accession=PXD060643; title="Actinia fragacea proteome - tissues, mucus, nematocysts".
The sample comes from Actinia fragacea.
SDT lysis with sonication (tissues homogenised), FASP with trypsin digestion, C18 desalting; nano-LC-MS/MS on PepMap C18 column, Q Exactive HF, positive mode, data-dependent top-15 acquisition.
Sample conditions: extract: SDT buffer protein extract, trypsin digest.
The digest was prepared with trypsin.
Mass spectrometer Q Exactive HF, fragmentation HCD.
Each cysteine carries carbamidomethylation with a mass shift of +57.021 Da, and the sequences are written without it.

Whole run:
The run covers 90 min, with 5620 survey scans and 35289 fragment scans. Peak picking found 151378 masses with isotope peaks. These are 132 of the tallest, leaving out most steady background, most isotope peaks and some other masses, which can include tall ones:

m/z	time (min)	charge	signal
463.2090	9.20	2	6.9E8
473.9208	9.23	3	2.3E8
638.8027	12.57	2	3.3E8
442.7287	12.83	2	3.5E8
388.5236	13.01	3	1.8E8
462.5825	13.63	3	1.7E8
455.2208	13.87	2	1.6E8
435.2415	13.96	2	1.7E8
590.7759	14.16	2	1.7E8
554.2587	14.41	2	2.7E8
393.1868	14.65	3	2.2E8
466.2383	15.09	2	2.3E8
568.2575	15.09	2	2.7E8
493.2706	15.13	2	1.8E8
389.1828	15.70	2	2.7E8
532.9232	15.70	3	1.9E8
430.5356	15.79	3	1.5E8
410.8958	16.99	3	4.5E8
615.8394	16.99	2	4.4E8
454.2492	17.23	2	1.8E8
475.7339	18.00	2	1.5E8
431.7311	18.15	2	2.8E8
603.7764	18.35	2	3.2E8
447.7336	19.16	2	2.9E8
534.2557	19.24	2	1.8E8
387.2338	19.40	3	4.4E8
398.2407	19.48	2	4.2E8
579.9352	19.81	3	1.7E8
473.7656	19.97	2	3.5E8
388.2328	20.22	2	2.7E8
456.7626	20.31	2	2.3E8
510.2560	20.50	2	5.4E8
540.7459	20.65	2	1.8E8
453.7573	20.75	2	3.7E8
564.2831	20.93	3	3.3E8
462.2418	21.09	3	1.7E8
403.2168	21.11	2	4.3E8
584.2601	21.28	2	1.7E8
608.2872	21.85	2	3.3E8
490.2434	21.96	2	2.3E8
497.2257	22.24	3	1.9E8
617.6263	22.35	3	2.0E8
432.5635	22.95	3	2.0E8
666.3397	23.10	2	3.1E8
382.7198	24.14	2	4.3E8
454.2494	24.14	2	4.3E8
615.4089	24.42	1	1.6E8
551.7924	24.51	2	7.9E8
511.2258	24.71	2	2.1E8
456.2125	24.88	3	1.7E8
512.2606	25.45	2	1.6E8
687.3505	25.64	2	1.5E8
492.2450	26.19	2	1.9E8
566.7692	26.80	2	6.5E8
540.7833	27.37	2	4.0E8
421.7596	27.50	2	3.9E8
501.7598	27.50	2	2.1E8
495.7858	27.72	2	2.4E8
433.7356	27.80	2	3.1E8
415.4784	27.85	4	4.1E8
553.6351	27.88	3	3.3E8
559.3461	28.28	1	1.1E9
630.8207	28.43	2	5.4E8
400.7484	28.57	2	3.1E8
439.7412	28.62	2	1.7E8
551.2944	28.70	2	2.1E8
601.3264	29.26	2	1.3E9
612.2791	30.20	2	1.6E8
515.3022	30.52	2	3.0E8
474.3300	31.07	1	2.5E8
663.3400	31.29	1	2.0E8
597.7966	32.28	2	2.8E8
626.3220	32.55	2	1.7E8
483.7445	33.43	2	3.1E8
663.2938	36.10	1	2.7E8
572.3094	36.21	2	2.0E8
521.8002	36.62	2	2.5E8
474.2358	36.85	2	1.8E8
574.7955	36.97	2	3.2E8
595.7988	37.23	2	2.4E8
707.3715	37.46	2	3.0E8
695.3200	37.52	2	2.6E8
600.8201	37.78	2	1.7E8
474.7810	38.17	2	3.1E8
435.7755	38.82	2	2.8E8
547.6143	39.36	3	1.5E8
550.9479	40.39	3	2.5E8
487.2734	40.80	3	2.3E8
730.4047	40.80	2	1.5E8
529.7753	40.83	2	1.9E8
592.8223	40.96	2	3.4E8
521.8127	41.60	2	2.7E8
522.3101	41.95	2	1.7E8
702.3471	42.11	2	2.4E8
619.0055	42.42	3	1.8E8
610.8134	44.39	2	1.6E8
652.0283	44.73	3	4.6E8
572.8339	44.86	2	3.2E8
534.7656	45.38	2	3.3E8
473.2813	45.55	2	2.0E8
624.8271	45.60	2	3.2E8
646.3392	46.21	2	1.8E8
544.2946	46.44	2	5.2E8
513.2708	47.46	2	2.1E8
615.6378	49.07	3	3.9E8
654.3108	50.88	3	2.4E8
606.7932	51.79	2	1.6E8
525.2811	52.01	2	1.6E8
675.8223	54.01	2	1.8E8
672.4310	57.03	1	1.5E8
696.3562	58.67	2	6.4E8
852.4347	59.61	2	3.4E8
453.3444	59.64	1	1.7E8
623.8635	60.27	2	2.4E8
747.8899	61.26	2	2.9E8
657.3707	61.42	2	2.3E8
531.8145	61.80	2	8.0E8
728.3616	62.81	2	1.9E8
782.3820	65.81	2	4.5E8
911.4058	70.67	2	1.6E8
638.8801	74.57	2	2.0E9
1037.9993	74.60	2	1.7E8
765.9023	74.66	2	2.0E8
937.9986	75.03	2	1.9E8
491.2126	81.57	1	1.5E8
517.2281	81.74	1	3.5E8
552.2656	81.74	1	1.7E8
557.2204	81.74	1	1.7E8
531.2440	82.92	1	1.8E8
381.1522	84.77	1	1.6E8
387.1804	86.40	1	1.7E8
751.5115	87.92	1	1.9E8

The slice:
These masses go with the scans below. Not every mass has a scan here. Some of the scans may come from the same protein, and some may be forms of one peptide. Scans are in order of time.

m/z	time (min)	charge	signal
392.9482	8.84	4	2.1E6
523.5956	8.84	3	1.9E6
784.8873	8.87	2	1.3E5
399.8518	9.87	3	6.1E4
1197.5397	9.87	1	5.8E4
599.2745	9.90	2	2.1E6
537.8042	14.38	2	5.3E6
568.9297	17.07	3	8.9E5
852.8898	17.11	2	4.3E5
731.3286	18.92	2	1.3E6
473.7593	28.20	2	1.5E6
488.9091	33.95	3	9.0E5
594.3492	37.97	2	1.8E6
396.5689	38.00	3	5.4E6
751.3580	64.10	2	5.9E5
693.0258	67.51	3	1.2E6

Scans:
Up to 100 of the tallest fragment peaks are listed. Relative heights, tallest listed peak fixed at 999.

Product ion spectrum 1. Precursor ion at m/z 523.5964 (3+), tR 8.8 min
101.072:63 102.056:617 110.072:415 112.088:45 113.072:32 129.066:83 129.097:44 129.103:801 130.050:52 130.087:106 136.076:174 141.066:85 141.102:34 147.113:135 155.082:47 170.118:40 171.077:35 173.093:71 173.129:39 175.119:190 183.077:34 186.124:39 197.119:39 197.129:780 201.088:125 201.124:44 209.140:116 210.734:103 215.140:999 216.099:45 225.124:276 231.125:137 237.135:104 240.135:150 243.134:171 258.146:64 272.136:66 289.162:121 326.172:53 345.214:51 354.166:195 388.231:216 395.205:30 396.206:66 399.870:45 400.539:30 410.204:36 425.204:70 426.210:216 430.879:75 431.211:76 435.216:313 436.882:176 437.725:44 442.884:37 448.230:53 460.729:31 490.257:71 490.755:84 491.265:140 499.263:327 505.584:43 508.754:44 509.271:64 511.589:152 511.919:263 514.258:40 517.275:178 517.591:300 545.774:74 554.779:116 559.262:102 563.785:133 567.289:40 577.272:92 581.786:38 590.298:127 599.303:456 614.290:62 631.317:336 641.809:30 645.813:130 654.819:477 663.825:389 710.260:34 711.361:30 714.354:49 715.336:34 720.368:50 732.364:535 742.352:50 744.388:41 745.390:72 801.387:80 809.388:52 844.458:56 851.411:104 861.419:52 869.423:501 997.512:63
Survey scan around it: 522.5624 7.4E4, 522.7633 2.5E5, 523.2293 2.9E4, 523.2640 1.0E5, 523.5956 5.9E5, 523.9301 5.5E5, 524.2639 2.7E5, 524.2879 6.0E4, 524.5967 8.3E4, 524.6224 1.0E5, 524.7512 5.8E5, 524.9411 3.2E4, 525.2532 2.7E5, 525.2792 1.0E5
Likeliest peptide: ELEAEKHTNEVNR
ID confidence: very high, 99%
Other candidates: none found
Protein: GRIP and coiled-coil domain-containing protein 2-like (LOC116301995, A0A6P8IJG5, Actinia tenebrosa)
Peak identities:
ion	m/z
a2	215.14
a1	102.06
y6	732.36
y7	869.42
y11-H2O++	654.82
y10++	599.30
immonium H	110.07
y11++	663.83
y5	631.32
y8++	499.26
y7++	435.22
prec-H2O+++	517.59
b2-H2O	225.12
y7-H2O++	426.21
y3	388.23
b3-H2O	354.17
y1	175.12
y4	517.28
b2	243.13
int. EK-H2O	240.14
y9++	563.79
y10-H2O++	590.30
int. EA	201.09
y2	289.16
y9-H2O++	554.78
y7-H2O	851.41
y8-H2O++ isotope	490.76
int. EA-CO	173.09
y8-H2O++	490.26
b4-H2O	425.20
y2-NH3	272.14
int. EK	258.15
y8	997.51
y5-NH3	614.29
y12++	720.37
y6-H2O	714.35
y10+++	399.87
immonium R-NH3	112.09
int. TN	216.10
y11+++	442.88
b7-H2O++	410.20
y6-NH3	715.34
int. EA-H2O	183.08
b8-H2O++	460.73
y12-H2O++	711.36
int. EKH	395.21

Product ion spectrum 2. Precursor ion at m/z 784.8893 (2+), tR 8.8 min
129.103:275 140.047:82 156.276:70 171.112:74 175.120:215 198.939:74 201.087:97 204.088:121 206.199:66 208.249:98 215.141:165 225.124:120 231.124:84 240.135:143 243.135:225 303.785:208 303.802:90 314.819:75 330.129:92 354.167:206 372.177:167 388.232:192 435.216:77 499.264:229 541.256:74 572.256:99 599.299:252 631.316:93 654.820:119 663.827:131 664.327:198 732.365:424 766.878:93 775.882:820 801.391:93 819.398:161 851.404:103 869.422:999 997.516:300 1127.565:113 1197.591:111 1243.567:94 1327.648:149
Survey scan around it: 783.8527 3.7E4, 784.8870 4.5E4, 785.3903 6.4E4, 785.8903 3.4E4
The same neutral mass as scan 1, in a different charge state and at about the same time. The peaks in common include scan 1's y5, y6, y7, y7++, y8, y8++, y10++ and y11++.
Likeliest peptide: ELEAEKHTNEVNR
ID confidence: very high, 99%
Other candidates: none found
Protein: GRIP and coiled-coil domain-containing protein 2-like (LOC116301995, A0A6P8IJG5, Actinia tenebrosa)
Peak identities:
ion	m/z
y7	869.42
prec-H2O++	775.88
y6	732.37
y8	997.52
y10++	599.30
y8++	499.26
b2	243.14
y1	175.12
b3-H2O	354.17
y11++ isotope	664.33
y3	388.23
b3	372.18
a2	215.14
b7-H2O	819.40
y11++	663.83
b2-H2O	225.12
y11-H2O++	654.82
y10	1197.59
y7-H2O	851.40
b5	572.26
int. EA	201.09
y5	631.32
int. EAE	330.13
y7++	435.22

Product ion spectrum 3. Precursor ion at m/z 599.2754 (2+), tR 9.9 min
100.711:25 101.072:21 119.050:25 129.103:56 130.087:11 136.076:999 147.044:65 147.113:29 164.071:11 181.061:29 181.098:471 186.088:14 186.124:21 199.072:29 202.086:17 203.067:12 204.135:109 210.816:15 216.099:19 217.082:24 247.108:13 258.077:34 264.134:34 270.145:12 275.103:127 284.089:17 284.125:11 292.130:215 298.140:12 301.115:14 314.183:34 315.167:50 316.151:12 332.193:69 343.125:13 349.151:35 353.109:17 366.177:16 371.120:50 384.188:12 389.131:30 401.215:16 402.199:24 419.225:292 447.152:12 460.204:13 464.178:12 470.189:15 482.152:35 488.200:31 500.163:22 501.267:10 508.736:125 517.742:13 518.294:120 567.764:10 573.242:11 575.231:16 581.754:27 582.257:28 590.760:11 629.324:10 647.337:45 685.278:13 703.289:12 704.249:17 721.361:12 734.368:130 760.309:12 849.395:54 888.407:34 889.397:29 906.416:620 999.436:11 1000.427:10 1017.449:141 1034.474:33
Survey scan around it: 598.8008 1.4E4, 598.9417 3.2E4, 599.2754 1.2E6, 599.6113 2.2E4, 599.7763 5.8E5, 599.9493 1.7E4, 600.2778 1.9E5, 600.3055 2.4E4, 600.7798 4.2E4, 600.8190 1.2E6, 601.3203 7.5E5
Likeliest peptide: YQGDSEVSQGK
ID confidence: very high, 99%
Other candidates: none found
Protein: GRIP and coiled-coil domain-containing protein 2-like (LOC116301995, A0A6P8IJG5, Actinia tenebrosa)
Peak identities:
ion	m/z
immonium Y	136.08
y9	906.42
y4	419.23
b2	292.13
y10-NH3	1017.45
y7	734.37
b2-NH3	275.10
y10-H2O++	508.74
y5	518.29
y2	204.14
y3	332.19
y1-H2O	129.10
y8	849.40
y3-NH3	315.17
y6	647.34
b3	349.15
y9-H2O	888.41
a2	264.13
y3-H2O	314.18
y10	1034.47
int. GDSE	389.13
int. SE-H2O	199.07
y9-NH3	889.40
y1	147.11
y4-NH3	402.20
int. SE	217.08
y2-H2O	186.12
immonium Q	101.07
int. SQ	216.10
y4-H2O	401.22
int. QGD	301.12
int. QG	186.09
y10++	517.74
int. SEV	316.15
int. SEV-H2O	298.14
b4	464.18
int. DS	203.07
b4-NH3	447.15
y1-NH3	130.09
prec-NH3++	590.76
y5-NH3	501.27
y6-H2O	629.32

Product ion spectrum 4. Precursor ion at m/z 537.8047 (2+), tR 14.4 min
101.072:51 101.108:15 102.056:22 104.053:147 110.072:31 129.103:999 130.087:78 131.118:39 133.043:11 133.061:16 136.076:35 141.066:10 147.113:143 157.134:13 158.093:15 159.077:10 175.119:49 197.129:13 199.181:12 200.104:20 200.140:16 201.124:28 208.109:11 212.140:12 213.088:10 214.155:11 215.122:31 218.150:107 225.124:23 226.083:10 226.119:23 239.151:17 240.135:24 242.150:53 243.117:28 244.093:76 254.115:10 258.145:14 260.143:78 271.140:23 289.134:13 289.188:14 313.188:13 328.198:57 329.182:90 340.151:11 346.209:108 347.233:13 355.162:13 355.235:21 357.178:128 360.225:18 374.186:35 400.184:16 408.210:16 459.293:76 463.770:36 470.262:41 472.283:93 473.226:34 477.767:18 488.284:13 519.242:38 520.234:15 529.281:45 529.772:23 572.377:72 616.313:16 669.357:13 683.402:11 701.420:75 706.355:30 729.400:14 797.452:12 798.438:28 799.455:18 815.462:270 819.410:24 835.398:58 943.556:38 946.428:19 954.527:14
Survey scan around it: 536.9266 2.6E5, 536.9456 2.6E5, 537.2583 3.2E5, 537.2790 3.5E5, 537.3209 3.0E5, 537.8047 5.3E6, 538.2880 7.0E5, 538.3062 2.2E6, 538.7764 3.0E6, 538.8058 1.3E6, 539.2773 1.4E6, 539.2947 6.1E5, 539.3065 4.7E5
Likeliest peptide: MKNELIQAK
ID confidence: very high, 99%
Other candidates: none found
Protein: GRIP and coiled-coil domain-containing protein 2-like (LOC116301995, A0A6P8IJG5, Actinia tenebrosa)
Peak identities:
ion	m/z
y1-H2O	129.10
y7	815.46
immonium M	104.05
y1	147.11
int. NEL	357.18
y3	346.21
y2	218.15
y8++	472.28
y3-NH3	329.18
y1-NH3	130.09
b2	260.14
int. NE	244.09
y4	459.29
y6	701.42
y5	572.38
y3-H2O	328.20
int. IQ	242.15
immonium Q	101.07
int. NELI	470.26
y8	943.56
y8-NH3++	463.77
b3	374.19
y7-NH3	798.44
b2-NH3	243.12
y2-NH3	201.12
immonium E	102.06
int. LIQ	355.24
int. QA	200.10
y2-H2O	200.14
b5	616.31
immonium K	101.11
b6	729.40
int. IQA	313.19
y7-H2O	797.45
int. IQ-CO	214.16
int. NE-H2O	226.08

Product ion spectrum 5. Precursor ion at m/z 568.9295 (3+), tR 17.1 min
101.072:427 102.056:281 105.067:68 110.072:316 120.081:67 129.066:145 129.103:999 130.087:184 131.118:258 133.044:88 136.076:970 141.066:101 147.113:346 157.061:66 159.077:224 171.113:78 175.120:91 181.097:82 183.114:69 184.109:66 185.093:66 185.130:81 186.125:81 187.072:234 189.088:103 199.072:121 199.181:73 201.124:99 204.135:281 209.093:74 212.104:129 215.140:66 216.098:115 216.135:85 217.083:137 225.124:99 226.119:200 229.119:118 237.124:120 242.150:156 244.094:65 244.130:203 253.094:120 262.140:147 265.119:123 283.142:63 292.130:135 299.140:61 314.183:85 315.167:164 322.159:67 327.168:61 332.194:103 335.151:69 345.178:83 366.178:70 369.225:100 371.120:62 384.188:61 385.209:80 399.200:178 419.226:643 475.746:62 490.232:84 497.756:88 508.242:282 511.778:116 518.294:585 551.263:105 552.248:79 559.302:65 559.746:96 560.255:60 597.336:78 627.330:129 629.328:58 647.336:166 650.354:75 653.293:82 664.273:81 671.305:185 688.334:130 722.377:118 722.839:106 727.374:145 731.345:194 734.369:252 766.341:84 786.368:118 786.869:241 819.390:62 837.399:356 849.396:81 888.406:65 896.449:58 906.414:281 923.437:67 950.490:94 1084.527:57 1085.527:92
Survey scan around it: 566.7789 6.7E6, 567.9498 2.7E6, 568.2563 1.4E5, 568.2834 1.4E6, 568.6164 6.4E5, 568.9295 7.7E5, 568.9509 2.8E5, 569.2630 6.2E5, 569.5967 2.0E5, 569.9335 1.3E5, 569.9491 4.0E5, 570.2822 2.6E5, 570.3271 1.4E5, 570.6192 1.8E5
Compared with scan 3, this peptide measures about 507.23 Da heavier. The peaks in common include that scan's y2, y3, y4, y5, y6, y7, y8 and y9.
Likeliest peptide: DKTYYQGDSEVSQGK
ID confidence: very high, 99%
Other candidates: none found
Protein: GRIP and coiled-coil domain-containing protein 2-like (LOC116301995, A0A6P8IJG5, Actinia tenebrosa)
Peak identities:
ion	m/z
y1-H2O	129.10
immonium Y	136.08
y4	419.23
y5	518.29
immonium Q	101.07
y1	147.11
b4	508.24
immonium E	102.06
y2	204.14
y9	906.41
y7	734.37
y14-NH3++	786.87
b2	244.13
b2-H2O	226.12
b5	671.31
y1-NH3	130.09
y6	647.34
y3-NH3	315.17
y14-H2O++	786.37
y3	332.19
y3-H2O	314.18
a2	216.14
b4-H2O	490.23
b3	345.18
b5-H2O	653.29
y8	849.40
y2-H2O	186.13
y9-H2O	888.41
b3-H2O	327.17
y6-H2O	629.33

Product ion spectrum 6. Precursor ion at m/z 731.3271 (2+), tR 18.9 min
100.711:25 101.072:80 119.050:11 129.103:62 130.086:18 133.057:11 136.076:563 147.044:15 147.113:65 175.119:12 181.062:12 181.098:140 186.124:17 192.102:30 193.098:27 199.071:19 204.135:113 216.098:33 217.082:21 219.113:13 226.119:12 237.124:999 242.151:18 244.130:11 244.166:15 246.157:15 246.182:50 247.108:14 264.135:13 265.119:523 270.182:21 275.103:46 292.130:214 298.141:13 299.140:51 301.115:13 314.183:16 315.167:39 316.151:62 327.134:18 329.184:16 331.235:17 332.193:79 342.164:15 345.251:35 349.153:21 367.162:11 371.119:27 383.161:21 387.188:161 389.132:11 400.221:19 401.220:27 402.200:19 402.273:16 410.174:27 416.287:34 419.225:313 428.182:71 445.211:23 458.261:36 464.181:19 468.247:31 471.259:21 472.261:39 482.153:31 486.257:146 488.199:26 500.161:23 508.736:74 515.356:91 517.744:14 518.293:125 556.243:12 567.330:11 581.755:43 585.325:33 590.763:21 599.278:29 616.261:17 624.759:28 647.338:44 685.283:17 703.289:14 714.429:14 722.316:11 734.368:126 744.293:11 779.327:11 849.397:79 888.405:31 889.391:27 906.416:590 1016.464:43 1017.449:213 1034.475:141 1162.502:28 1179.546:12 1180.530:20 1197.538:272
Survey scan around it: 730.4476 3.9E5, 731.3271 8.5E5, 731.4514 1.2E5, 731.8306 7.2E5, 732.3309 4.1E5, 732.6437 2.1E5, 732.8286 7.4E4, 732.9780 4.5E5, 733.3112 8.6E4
Against scan 5, this peptide measures about 243.13 Da lighter. The peaks in common include that scan's y2, y3, y4, y5, y6, y7, y8 and y9. Shifted by that mass: scan 5's b4 to 265.12 (b2 here), b5 to 428.18 (b3 here).
Likeliest peptide: TYYQGDSEVSQGK
ID confidence: very high, 99%
Other candidates: none found
Protein: GRIP and coiled-coil domain-containing protein 2-like (LOC116301995, A0A6P8IJG5, Actinia tenebrosa)
Peak identities:
ion	m/z
a2	237.12
y9	906.42
immonium Y	136.08
b2	265.12
y4	419.23
y11	1197.54
int. YQ	292.13
y10-NH3	1017.45
y10	1034.48
y7	734.37
y5	518.29
y2	204.14
immonium Q	101.07
y8	849.40
y3	332.19
y10-H2O++	508.74
b3	428.18
y1	147.11
y1-H2O	129.10
int. SEV	316.15
int. YY-CO	299.14
y6	647.34
y10-H2O	1016.46
y3-NH3	315.17
int. SQ	216.10
y9-H2O	888.41
y11++	599.28
y9-NH3	889.39
b3-H2O	410.17
y11-NH3++	590.76
int. YQG	349.15
int. SE	217.08
y4-NH3	402.20
int. SE-H2O	199.07
int. YQGD	464.18
y1-NH3	130.09
int. YY	327.13
y2-H2O	186.12
y3-H2O	314.18
b2-H2O	247.11
y10++	517.74
int. YQ-CO	264.14
int. QGD	301.12
int. SEV-H2O	298.14
b4	556.24
int. GDSE	389.13

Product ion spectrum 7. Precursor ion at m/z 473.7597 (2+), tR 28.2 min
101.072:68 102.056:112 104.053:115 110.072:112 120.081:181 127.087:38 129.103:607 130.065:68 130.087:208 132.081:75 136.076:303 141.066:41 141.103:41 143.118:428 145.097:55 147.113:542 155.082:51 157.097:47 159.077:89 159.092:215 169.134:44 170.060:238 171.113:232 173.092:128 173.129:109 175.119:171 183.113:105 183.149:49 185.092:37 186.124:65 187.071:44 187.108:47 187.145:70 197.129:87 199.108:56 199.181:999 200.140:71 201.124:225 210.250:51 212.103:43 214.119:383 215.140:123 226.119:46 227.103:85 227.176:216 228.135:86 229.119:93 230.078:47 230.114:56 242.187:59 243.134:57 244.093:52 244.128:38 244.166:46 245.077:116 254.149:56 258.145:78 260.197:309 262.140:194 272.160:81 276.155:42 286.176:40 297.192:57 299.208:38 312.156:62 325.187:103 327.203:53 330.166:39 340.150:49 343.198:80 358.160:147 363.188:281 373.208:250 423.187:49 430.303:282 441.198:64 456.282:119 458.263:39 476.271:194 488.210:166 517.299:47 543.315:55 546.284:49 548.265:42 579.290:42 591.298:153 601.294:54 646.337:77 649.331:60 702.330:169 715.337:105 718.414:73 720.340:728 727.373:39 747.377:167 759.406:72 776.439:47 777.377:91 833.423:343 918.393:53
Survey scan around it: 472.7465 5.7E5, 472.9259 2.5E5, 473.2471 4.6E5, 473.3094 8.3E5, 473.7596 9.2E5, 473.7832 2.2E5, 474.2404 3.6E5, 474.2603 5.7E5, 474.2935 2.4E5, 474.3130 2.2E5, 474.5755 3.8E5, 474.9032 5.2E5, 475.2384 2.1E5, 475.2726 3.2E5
Likeliest peptide: IIEDLTDK
ID confidence: very high, 99%
Other candidates: none found
Protein: GRIP and coiled-coil domain-containing protein 2-like (LOC116301995, A0A6P8IJG5, Actinia tenebrosa)
Peak identities:
ion	m/z
a2	199.18
y6	720.34
y1-H2O	129.10
y1	147.11
y7	833.42
y3	363.19
b2	227.18
y1-NH3	130.09
y2	262.14
y4	476.27
y6-H2O	702.33
y5	591.30
int. IED	358.16
immonium E	102.06
int. DLT-H2O	312.16
int. IED-H2O	340.15
y4-H2O	458.26
int. DLT	330.17
y2-H2O	244.13

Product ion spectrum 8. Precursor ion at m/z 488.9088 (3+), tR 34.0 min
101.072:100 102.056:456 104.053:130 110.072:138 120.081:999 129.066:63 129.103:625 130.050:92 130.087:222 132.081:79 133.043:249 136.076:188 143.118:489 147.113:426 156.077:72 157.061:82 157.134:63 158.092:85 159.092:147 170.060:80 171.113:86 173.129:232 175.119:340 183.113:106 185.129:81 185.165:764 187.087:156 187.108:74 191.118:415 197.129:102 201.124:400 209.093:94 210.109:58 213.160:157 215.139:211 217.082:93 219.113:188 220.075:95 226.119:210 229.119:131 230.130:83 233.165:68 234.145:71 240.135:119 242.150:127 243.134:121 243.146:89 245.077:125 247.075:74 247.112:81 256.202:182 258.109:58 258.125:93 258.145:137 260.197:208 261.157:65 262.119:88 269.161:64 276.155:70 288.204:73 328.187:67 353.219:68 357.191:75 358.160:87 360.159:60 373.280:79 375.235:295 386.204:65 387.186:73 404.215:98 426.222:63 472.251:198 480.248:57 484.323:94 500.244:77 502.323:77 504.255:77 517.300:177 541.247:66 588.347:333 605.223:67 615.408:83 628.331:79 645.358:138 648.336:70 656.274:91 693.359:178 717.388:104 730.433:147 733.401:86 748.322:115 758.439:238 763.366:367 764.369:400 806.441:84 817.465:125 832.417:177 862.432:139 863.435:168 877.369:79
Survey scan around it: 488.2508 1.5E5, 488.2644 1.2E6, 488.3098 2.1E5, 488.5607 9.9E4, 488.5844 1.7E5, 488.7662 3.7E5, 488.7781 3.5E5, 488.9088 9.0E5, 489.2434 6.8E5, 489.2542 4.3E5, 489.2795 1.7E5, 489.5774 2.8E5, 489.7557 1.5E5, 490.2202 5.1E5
Likeliest peptide: NKNFEDEVNSLR
ID confidence: very high, 99%
Other candidates: none found
Protein: GRIP and coiled-coil domain-containing protein 2-like (LOC116301995, A0A6P8IJG5, Actinia tenebrosa)
Peak identities:
ion	m/z
immonium F	120.08
immonium E	102.06
y1	175.12
y5	588.35
y3	375.24
b2-NH3	226.12
y4-NH3	472.25
y7	832.42
b6	748.32
y6	717.39
b2	243.15
y1-NH3	158.09
b7	877.37
b4	504.26
b3	357.19
y2	288.20

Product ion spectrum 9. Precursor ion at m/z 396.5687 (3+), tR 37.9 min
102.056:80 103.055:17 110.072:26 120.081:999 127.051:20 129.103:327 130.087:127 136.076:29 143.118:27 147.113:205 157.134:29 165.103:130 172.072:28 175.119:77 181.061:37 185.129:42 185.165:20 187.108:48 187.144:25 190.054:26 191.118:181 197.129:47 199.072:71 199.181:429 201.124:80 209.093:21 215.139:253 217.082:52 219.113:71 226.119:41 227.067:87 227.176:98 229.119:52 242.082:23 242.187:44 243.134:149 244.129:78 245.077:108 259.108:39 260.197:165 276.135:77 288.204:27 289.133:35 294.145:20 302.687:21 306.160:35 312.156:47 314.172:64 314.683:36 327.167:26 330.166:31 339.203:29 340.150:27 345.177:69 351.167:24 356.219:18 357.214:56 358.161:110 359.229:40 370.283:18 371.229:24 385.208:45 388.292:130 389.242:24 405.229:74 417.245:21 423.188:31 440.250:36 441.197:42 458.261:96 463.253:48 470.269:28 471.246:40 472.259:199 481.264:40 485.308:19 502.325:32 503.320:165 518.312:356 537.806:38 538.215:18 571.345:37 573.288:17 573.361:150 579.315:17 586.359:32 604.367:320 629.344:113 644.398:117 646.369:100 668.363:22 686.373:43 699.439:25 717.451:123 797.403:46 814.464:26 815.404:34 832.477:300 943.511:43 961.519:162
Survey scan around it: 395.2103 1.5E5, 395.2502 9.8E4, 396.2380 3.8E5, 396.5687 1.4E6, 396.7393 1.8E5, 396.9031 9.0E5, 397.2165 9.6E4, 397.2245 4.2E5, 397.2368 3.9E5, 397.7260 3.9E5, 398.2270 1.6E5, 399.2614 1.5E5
Against scan 7, this peptide measures about 241.18 Da heavier. Recurring here: that scan's b2 and y1. Shifted by that mass: scan 7's y2 to 503.32 (y4 here), y3 to 604.37 (y5 here), y4 to 717.45 (y6 here), y5 to 832.48 (y7 here), y6 to 961.52 (y8 here).
Likeliest peptide: IIEDLTDKLK
ID confidence: very high, 99%
Other candidates: none found
Protein: GRIP and coiled-coil domain-containing protein 2-like (LOC116301995, A0A6P8IJG5, Actinia tenebrosa)
Peak identities:
ion	m/z
a2	199.18
y1-H2O	129.10
y5	604.37
y7	832.48
y1	147.11
y8-H2O++	472.26
y2	260.20
y4	503.32
y8	961.52
y3	388.29
y1-NH3	130.09
y6	717.45
int. IED	358.16
b2	227.18
int. LTDK	458.26
immonium E	102.06
int. TDK	345.18
int. DKL	357.21
int. DLT-H2O	312.16
y2-H2O	242.19
y8-H2O	943.51
b4	471.25
y8++	481.26
y6++	359.23
y9++	537.81
y5-H2O	586.36
int. DLT	330.17
int. IED-H2O	340.15
int. TDK-H2O	327.17
y7-H2O	814.46
y6-H2O	699.44
y5++	302.69
y4-H2O	485.31
y3-H2O	370.28
b3	356.22

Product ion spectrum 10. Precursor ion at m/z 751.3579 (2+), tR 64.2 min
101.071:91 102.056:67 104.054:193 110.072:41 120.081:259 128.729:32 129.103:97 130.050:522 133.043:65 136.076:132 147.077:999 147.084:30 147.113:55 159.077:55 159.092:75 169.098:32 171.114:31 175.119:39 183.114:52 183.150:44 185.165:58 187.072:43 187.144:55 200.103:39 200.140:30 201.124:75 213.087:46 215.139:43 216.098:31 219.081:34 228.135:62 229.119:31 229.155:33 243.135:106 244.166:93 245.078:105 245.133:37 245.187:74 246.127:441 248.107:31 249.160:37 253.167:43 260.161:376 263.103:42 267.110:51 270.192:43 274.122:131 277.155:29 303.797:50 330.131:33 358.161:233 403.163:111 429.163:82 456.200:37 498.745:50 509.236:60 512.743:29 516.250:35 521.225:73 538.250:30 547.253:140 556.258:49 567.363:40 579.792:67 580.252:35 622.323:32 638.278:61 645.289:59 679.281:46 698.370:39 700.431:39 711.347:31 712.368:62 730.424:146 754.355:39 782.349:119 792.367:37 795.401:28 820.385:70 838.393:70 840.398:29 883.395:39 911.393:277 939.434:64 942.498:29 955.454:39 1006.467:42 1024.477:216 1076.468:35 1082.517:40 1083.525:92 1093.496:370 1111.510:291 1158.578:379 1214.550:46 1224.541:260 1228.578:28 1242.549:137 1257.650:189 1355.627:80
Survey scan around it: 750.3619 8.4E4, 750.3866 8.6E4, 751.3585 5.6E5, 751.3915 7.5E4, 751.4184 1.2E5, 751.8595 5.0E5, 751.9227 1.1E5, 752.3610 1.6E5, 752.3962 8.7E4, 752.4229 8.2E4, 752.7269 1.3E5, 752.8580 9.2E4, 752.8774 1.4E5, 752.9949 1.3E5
Likeliest peptide: CIELEHELSMLQ
ID confidence: very high, 99%
Other candidates: none found
Protein: GRIP and coiled-coil domain-containing protein 2-like (LOC116301995, A0A6P8IJG5, Actinia tenebrosa)
Peak identities:
ion	m/z
y1	147.08
y1-NH3	130.05
a2	246.13
y2	260.16
b9-H2O	1093.50
b9	1111.51
b7	911.39
b10-H2O	1224.54
b8	1024.48
immonium M	104.05
b9-H2O++	547.25
b10	1242.55
b2	274.12
b6	782.35
b3	403.16
y2-NH3	243.14
immonium Q	101.07
b11	1355.63
int. LS	201.12
immonium E	102.06
a1	133.04
int. ELEH	509.24
b5	645.29
int. LS-H2O	183.11
int. EH	267.11
b9++	556.26
a10	1214.55
b8-H2O	1006.47
immonium H	110.07
y9-NH3	1082.52
a7	883.40
a6	754.36
b7++	456.20
int. ML	245.13
b4	516.25
int. SM	219.08
b8++	512.74
y7-NH3	840.40
y10	1228.58

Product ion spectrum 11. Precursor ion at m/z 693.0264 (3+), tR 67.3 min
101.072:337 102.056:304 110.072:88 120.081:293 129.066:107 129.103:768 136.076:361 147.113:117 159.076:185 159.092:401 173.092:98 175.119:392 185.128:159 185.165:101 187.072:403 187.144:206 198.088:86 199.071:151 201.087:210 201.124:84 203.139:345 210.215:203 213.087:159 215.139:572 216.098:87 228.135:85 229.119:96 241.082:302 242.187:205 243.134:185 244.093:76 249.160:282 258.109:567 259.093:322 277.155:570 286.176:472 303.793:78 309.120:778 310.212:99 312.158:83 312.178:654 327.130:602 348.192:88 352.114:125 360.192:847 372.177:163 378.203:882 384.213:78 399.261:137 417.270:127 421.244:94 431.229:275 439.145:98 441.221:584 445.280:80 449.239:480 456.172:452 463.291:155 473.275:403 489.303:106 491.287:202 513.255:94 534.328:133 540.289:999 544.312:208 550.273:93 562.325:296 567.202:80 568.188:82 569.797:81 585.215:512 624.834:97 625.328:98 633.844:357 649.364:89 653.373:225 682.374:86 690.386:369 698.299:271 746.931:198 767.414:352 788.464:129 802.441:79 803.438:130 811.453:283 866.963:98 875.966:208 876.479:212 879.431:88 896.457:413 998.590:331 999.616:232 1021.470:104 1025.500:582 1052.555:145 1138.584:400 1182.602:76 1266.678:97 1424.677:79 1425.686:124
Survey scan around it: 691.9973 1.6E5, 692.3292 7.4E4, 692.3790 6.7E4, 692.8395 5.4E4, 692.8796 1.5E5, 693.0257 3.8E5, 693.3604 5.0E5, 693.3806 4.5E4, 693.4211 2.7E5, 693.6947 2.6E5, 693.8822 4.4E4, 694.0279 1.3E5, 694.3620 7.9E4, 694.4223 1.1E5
Likeliest peptide: (pyro)-QSQEEILKIEENLVEHR
ID confidence: very high, 99%
Other candidates: none found
Protein: GRIP and coiled-coil domain-containing protein 2-like (LOC116301995, A0A6P8IJG5, Actinia tenebrosa)
Peak identities:
ion	m/z
y4	540.29
b3-H2O	309.12
y2	312.18
b3	327.13
y3	441.22
y8	1025.50
b5	585.22
b4	456.17
y7	896.46
y9	1138.58
y1	175.12
y11++	690.39
y10++	633.84
y6	767.41
immonium Q	101.07
immonium E	102.06
y13++	811.45
b6	698.30
y5	653.37
y14++	875.97
y12++	746.93
int. EEI	372.18
b2	199.07
b9	1052.56
y14-H2O++	866.96
y10-NH3++	625.33
b4-NH3	439.15
y10-H2O++	624.83
y10	1266.68
y8++	513.26
y7-NH3	879.43
immonium H	110.07
b5-NH3	568.19
y9++	569.80
b5-H2O	567.20
y13-H2O++	802.44
y6++	384.21

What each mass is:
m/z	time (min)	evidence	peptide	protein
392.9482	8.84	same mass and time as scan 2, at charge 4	ELEAEKHTNEVNR	GRIP and coiled-coil domain-containing protein 2-like (A0A6P8IJG5)
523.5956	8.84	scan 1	ELEAEKHTNEVNR	GRIP and coiled-coil domain-containing protein 2-like (A0A6P8IJG5)
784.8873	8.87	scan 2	ELEAEKHTNEVNR	GRIP and coiled-coil domain-containing protein 2-like (A0A6P8IJG5)
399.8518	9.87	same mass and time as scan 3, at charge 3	YQGDSEVSQGK	GRIP and coiled-coil domain-containing protein 2-like (A0A6P8IJG5)
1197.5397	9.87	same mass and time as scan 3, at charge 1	YQGDSEVSQGK	GRIP and coiled-coil domain-containing protein 2-like (A0A6P8IJG5)
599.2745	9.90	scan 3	YQGDSEVSQGK	GRIP and coiled-coil domain-containing protein 2-like (A0A6P8IJG5)
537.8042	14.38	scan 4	MKNELIQAK	GRIP and coiled-coil domain-containing protein 2-like (A0A6P8IJG5)
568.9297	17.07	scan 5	DKTYYQGDSEVSQGK	GRIP and coiled-coil domain-containing protein 2-like (A0A6P8IJG5)
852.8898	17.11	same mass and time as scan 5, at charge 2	DKTYYQGDSEVSQGK	GRIP and coiled-coil domain-containing protein 2-like (A0A6P8IJG5)
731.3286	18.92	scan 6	TYYQGDSEVSQGK	GRIP and coiled-coil domain-containing protein 2-like (A0A6P8IJG5)
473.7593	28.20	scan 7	IIEDLTDK	GRIP and coiled-coil domain-containing protein 2-like (A0A6P8IJG5)
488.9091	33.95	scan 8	NKNFEDEVNSLR	GRIP and coiled-coil domain-containing protein 2-like (A0A6P8IJG5)
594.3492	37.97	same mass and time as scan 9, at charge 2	IIEDLTDKLK	GRIP and coiled-coil domain-containing protein 2-like (A0A6P8IJG5)
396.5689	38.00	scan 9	IIEDLTDKLK	GRIP and coiled-coil domain-containing protein 2-like (A0A6P8IJG5)
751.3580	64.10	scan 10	CIELEHELSMLQ	GRIP and coiled-coil domain-containing protein 2-like (A0A6P8IJG5)
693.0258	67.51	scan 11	(pyro)-QSQEEILKIEENLVEHR	GRIP and coiled-coil domain-containing protein 2-like (A0A6P8IJG5)

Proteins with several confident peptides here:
- Scans 1, 2, 3, 4, 5, 6, 7, 8, 9, 10 and 11: 10 peptides of GRIP and coiled-coil domain-containing protein 2-like (LOC116301995, A0A6P8IJG5, Actinia tenebrosa). These scans cover residues 942-956, 960-968, 977-986, 999-1010, 1012-1024, 1112-1123 and 1184-1200 of its 2836 residues.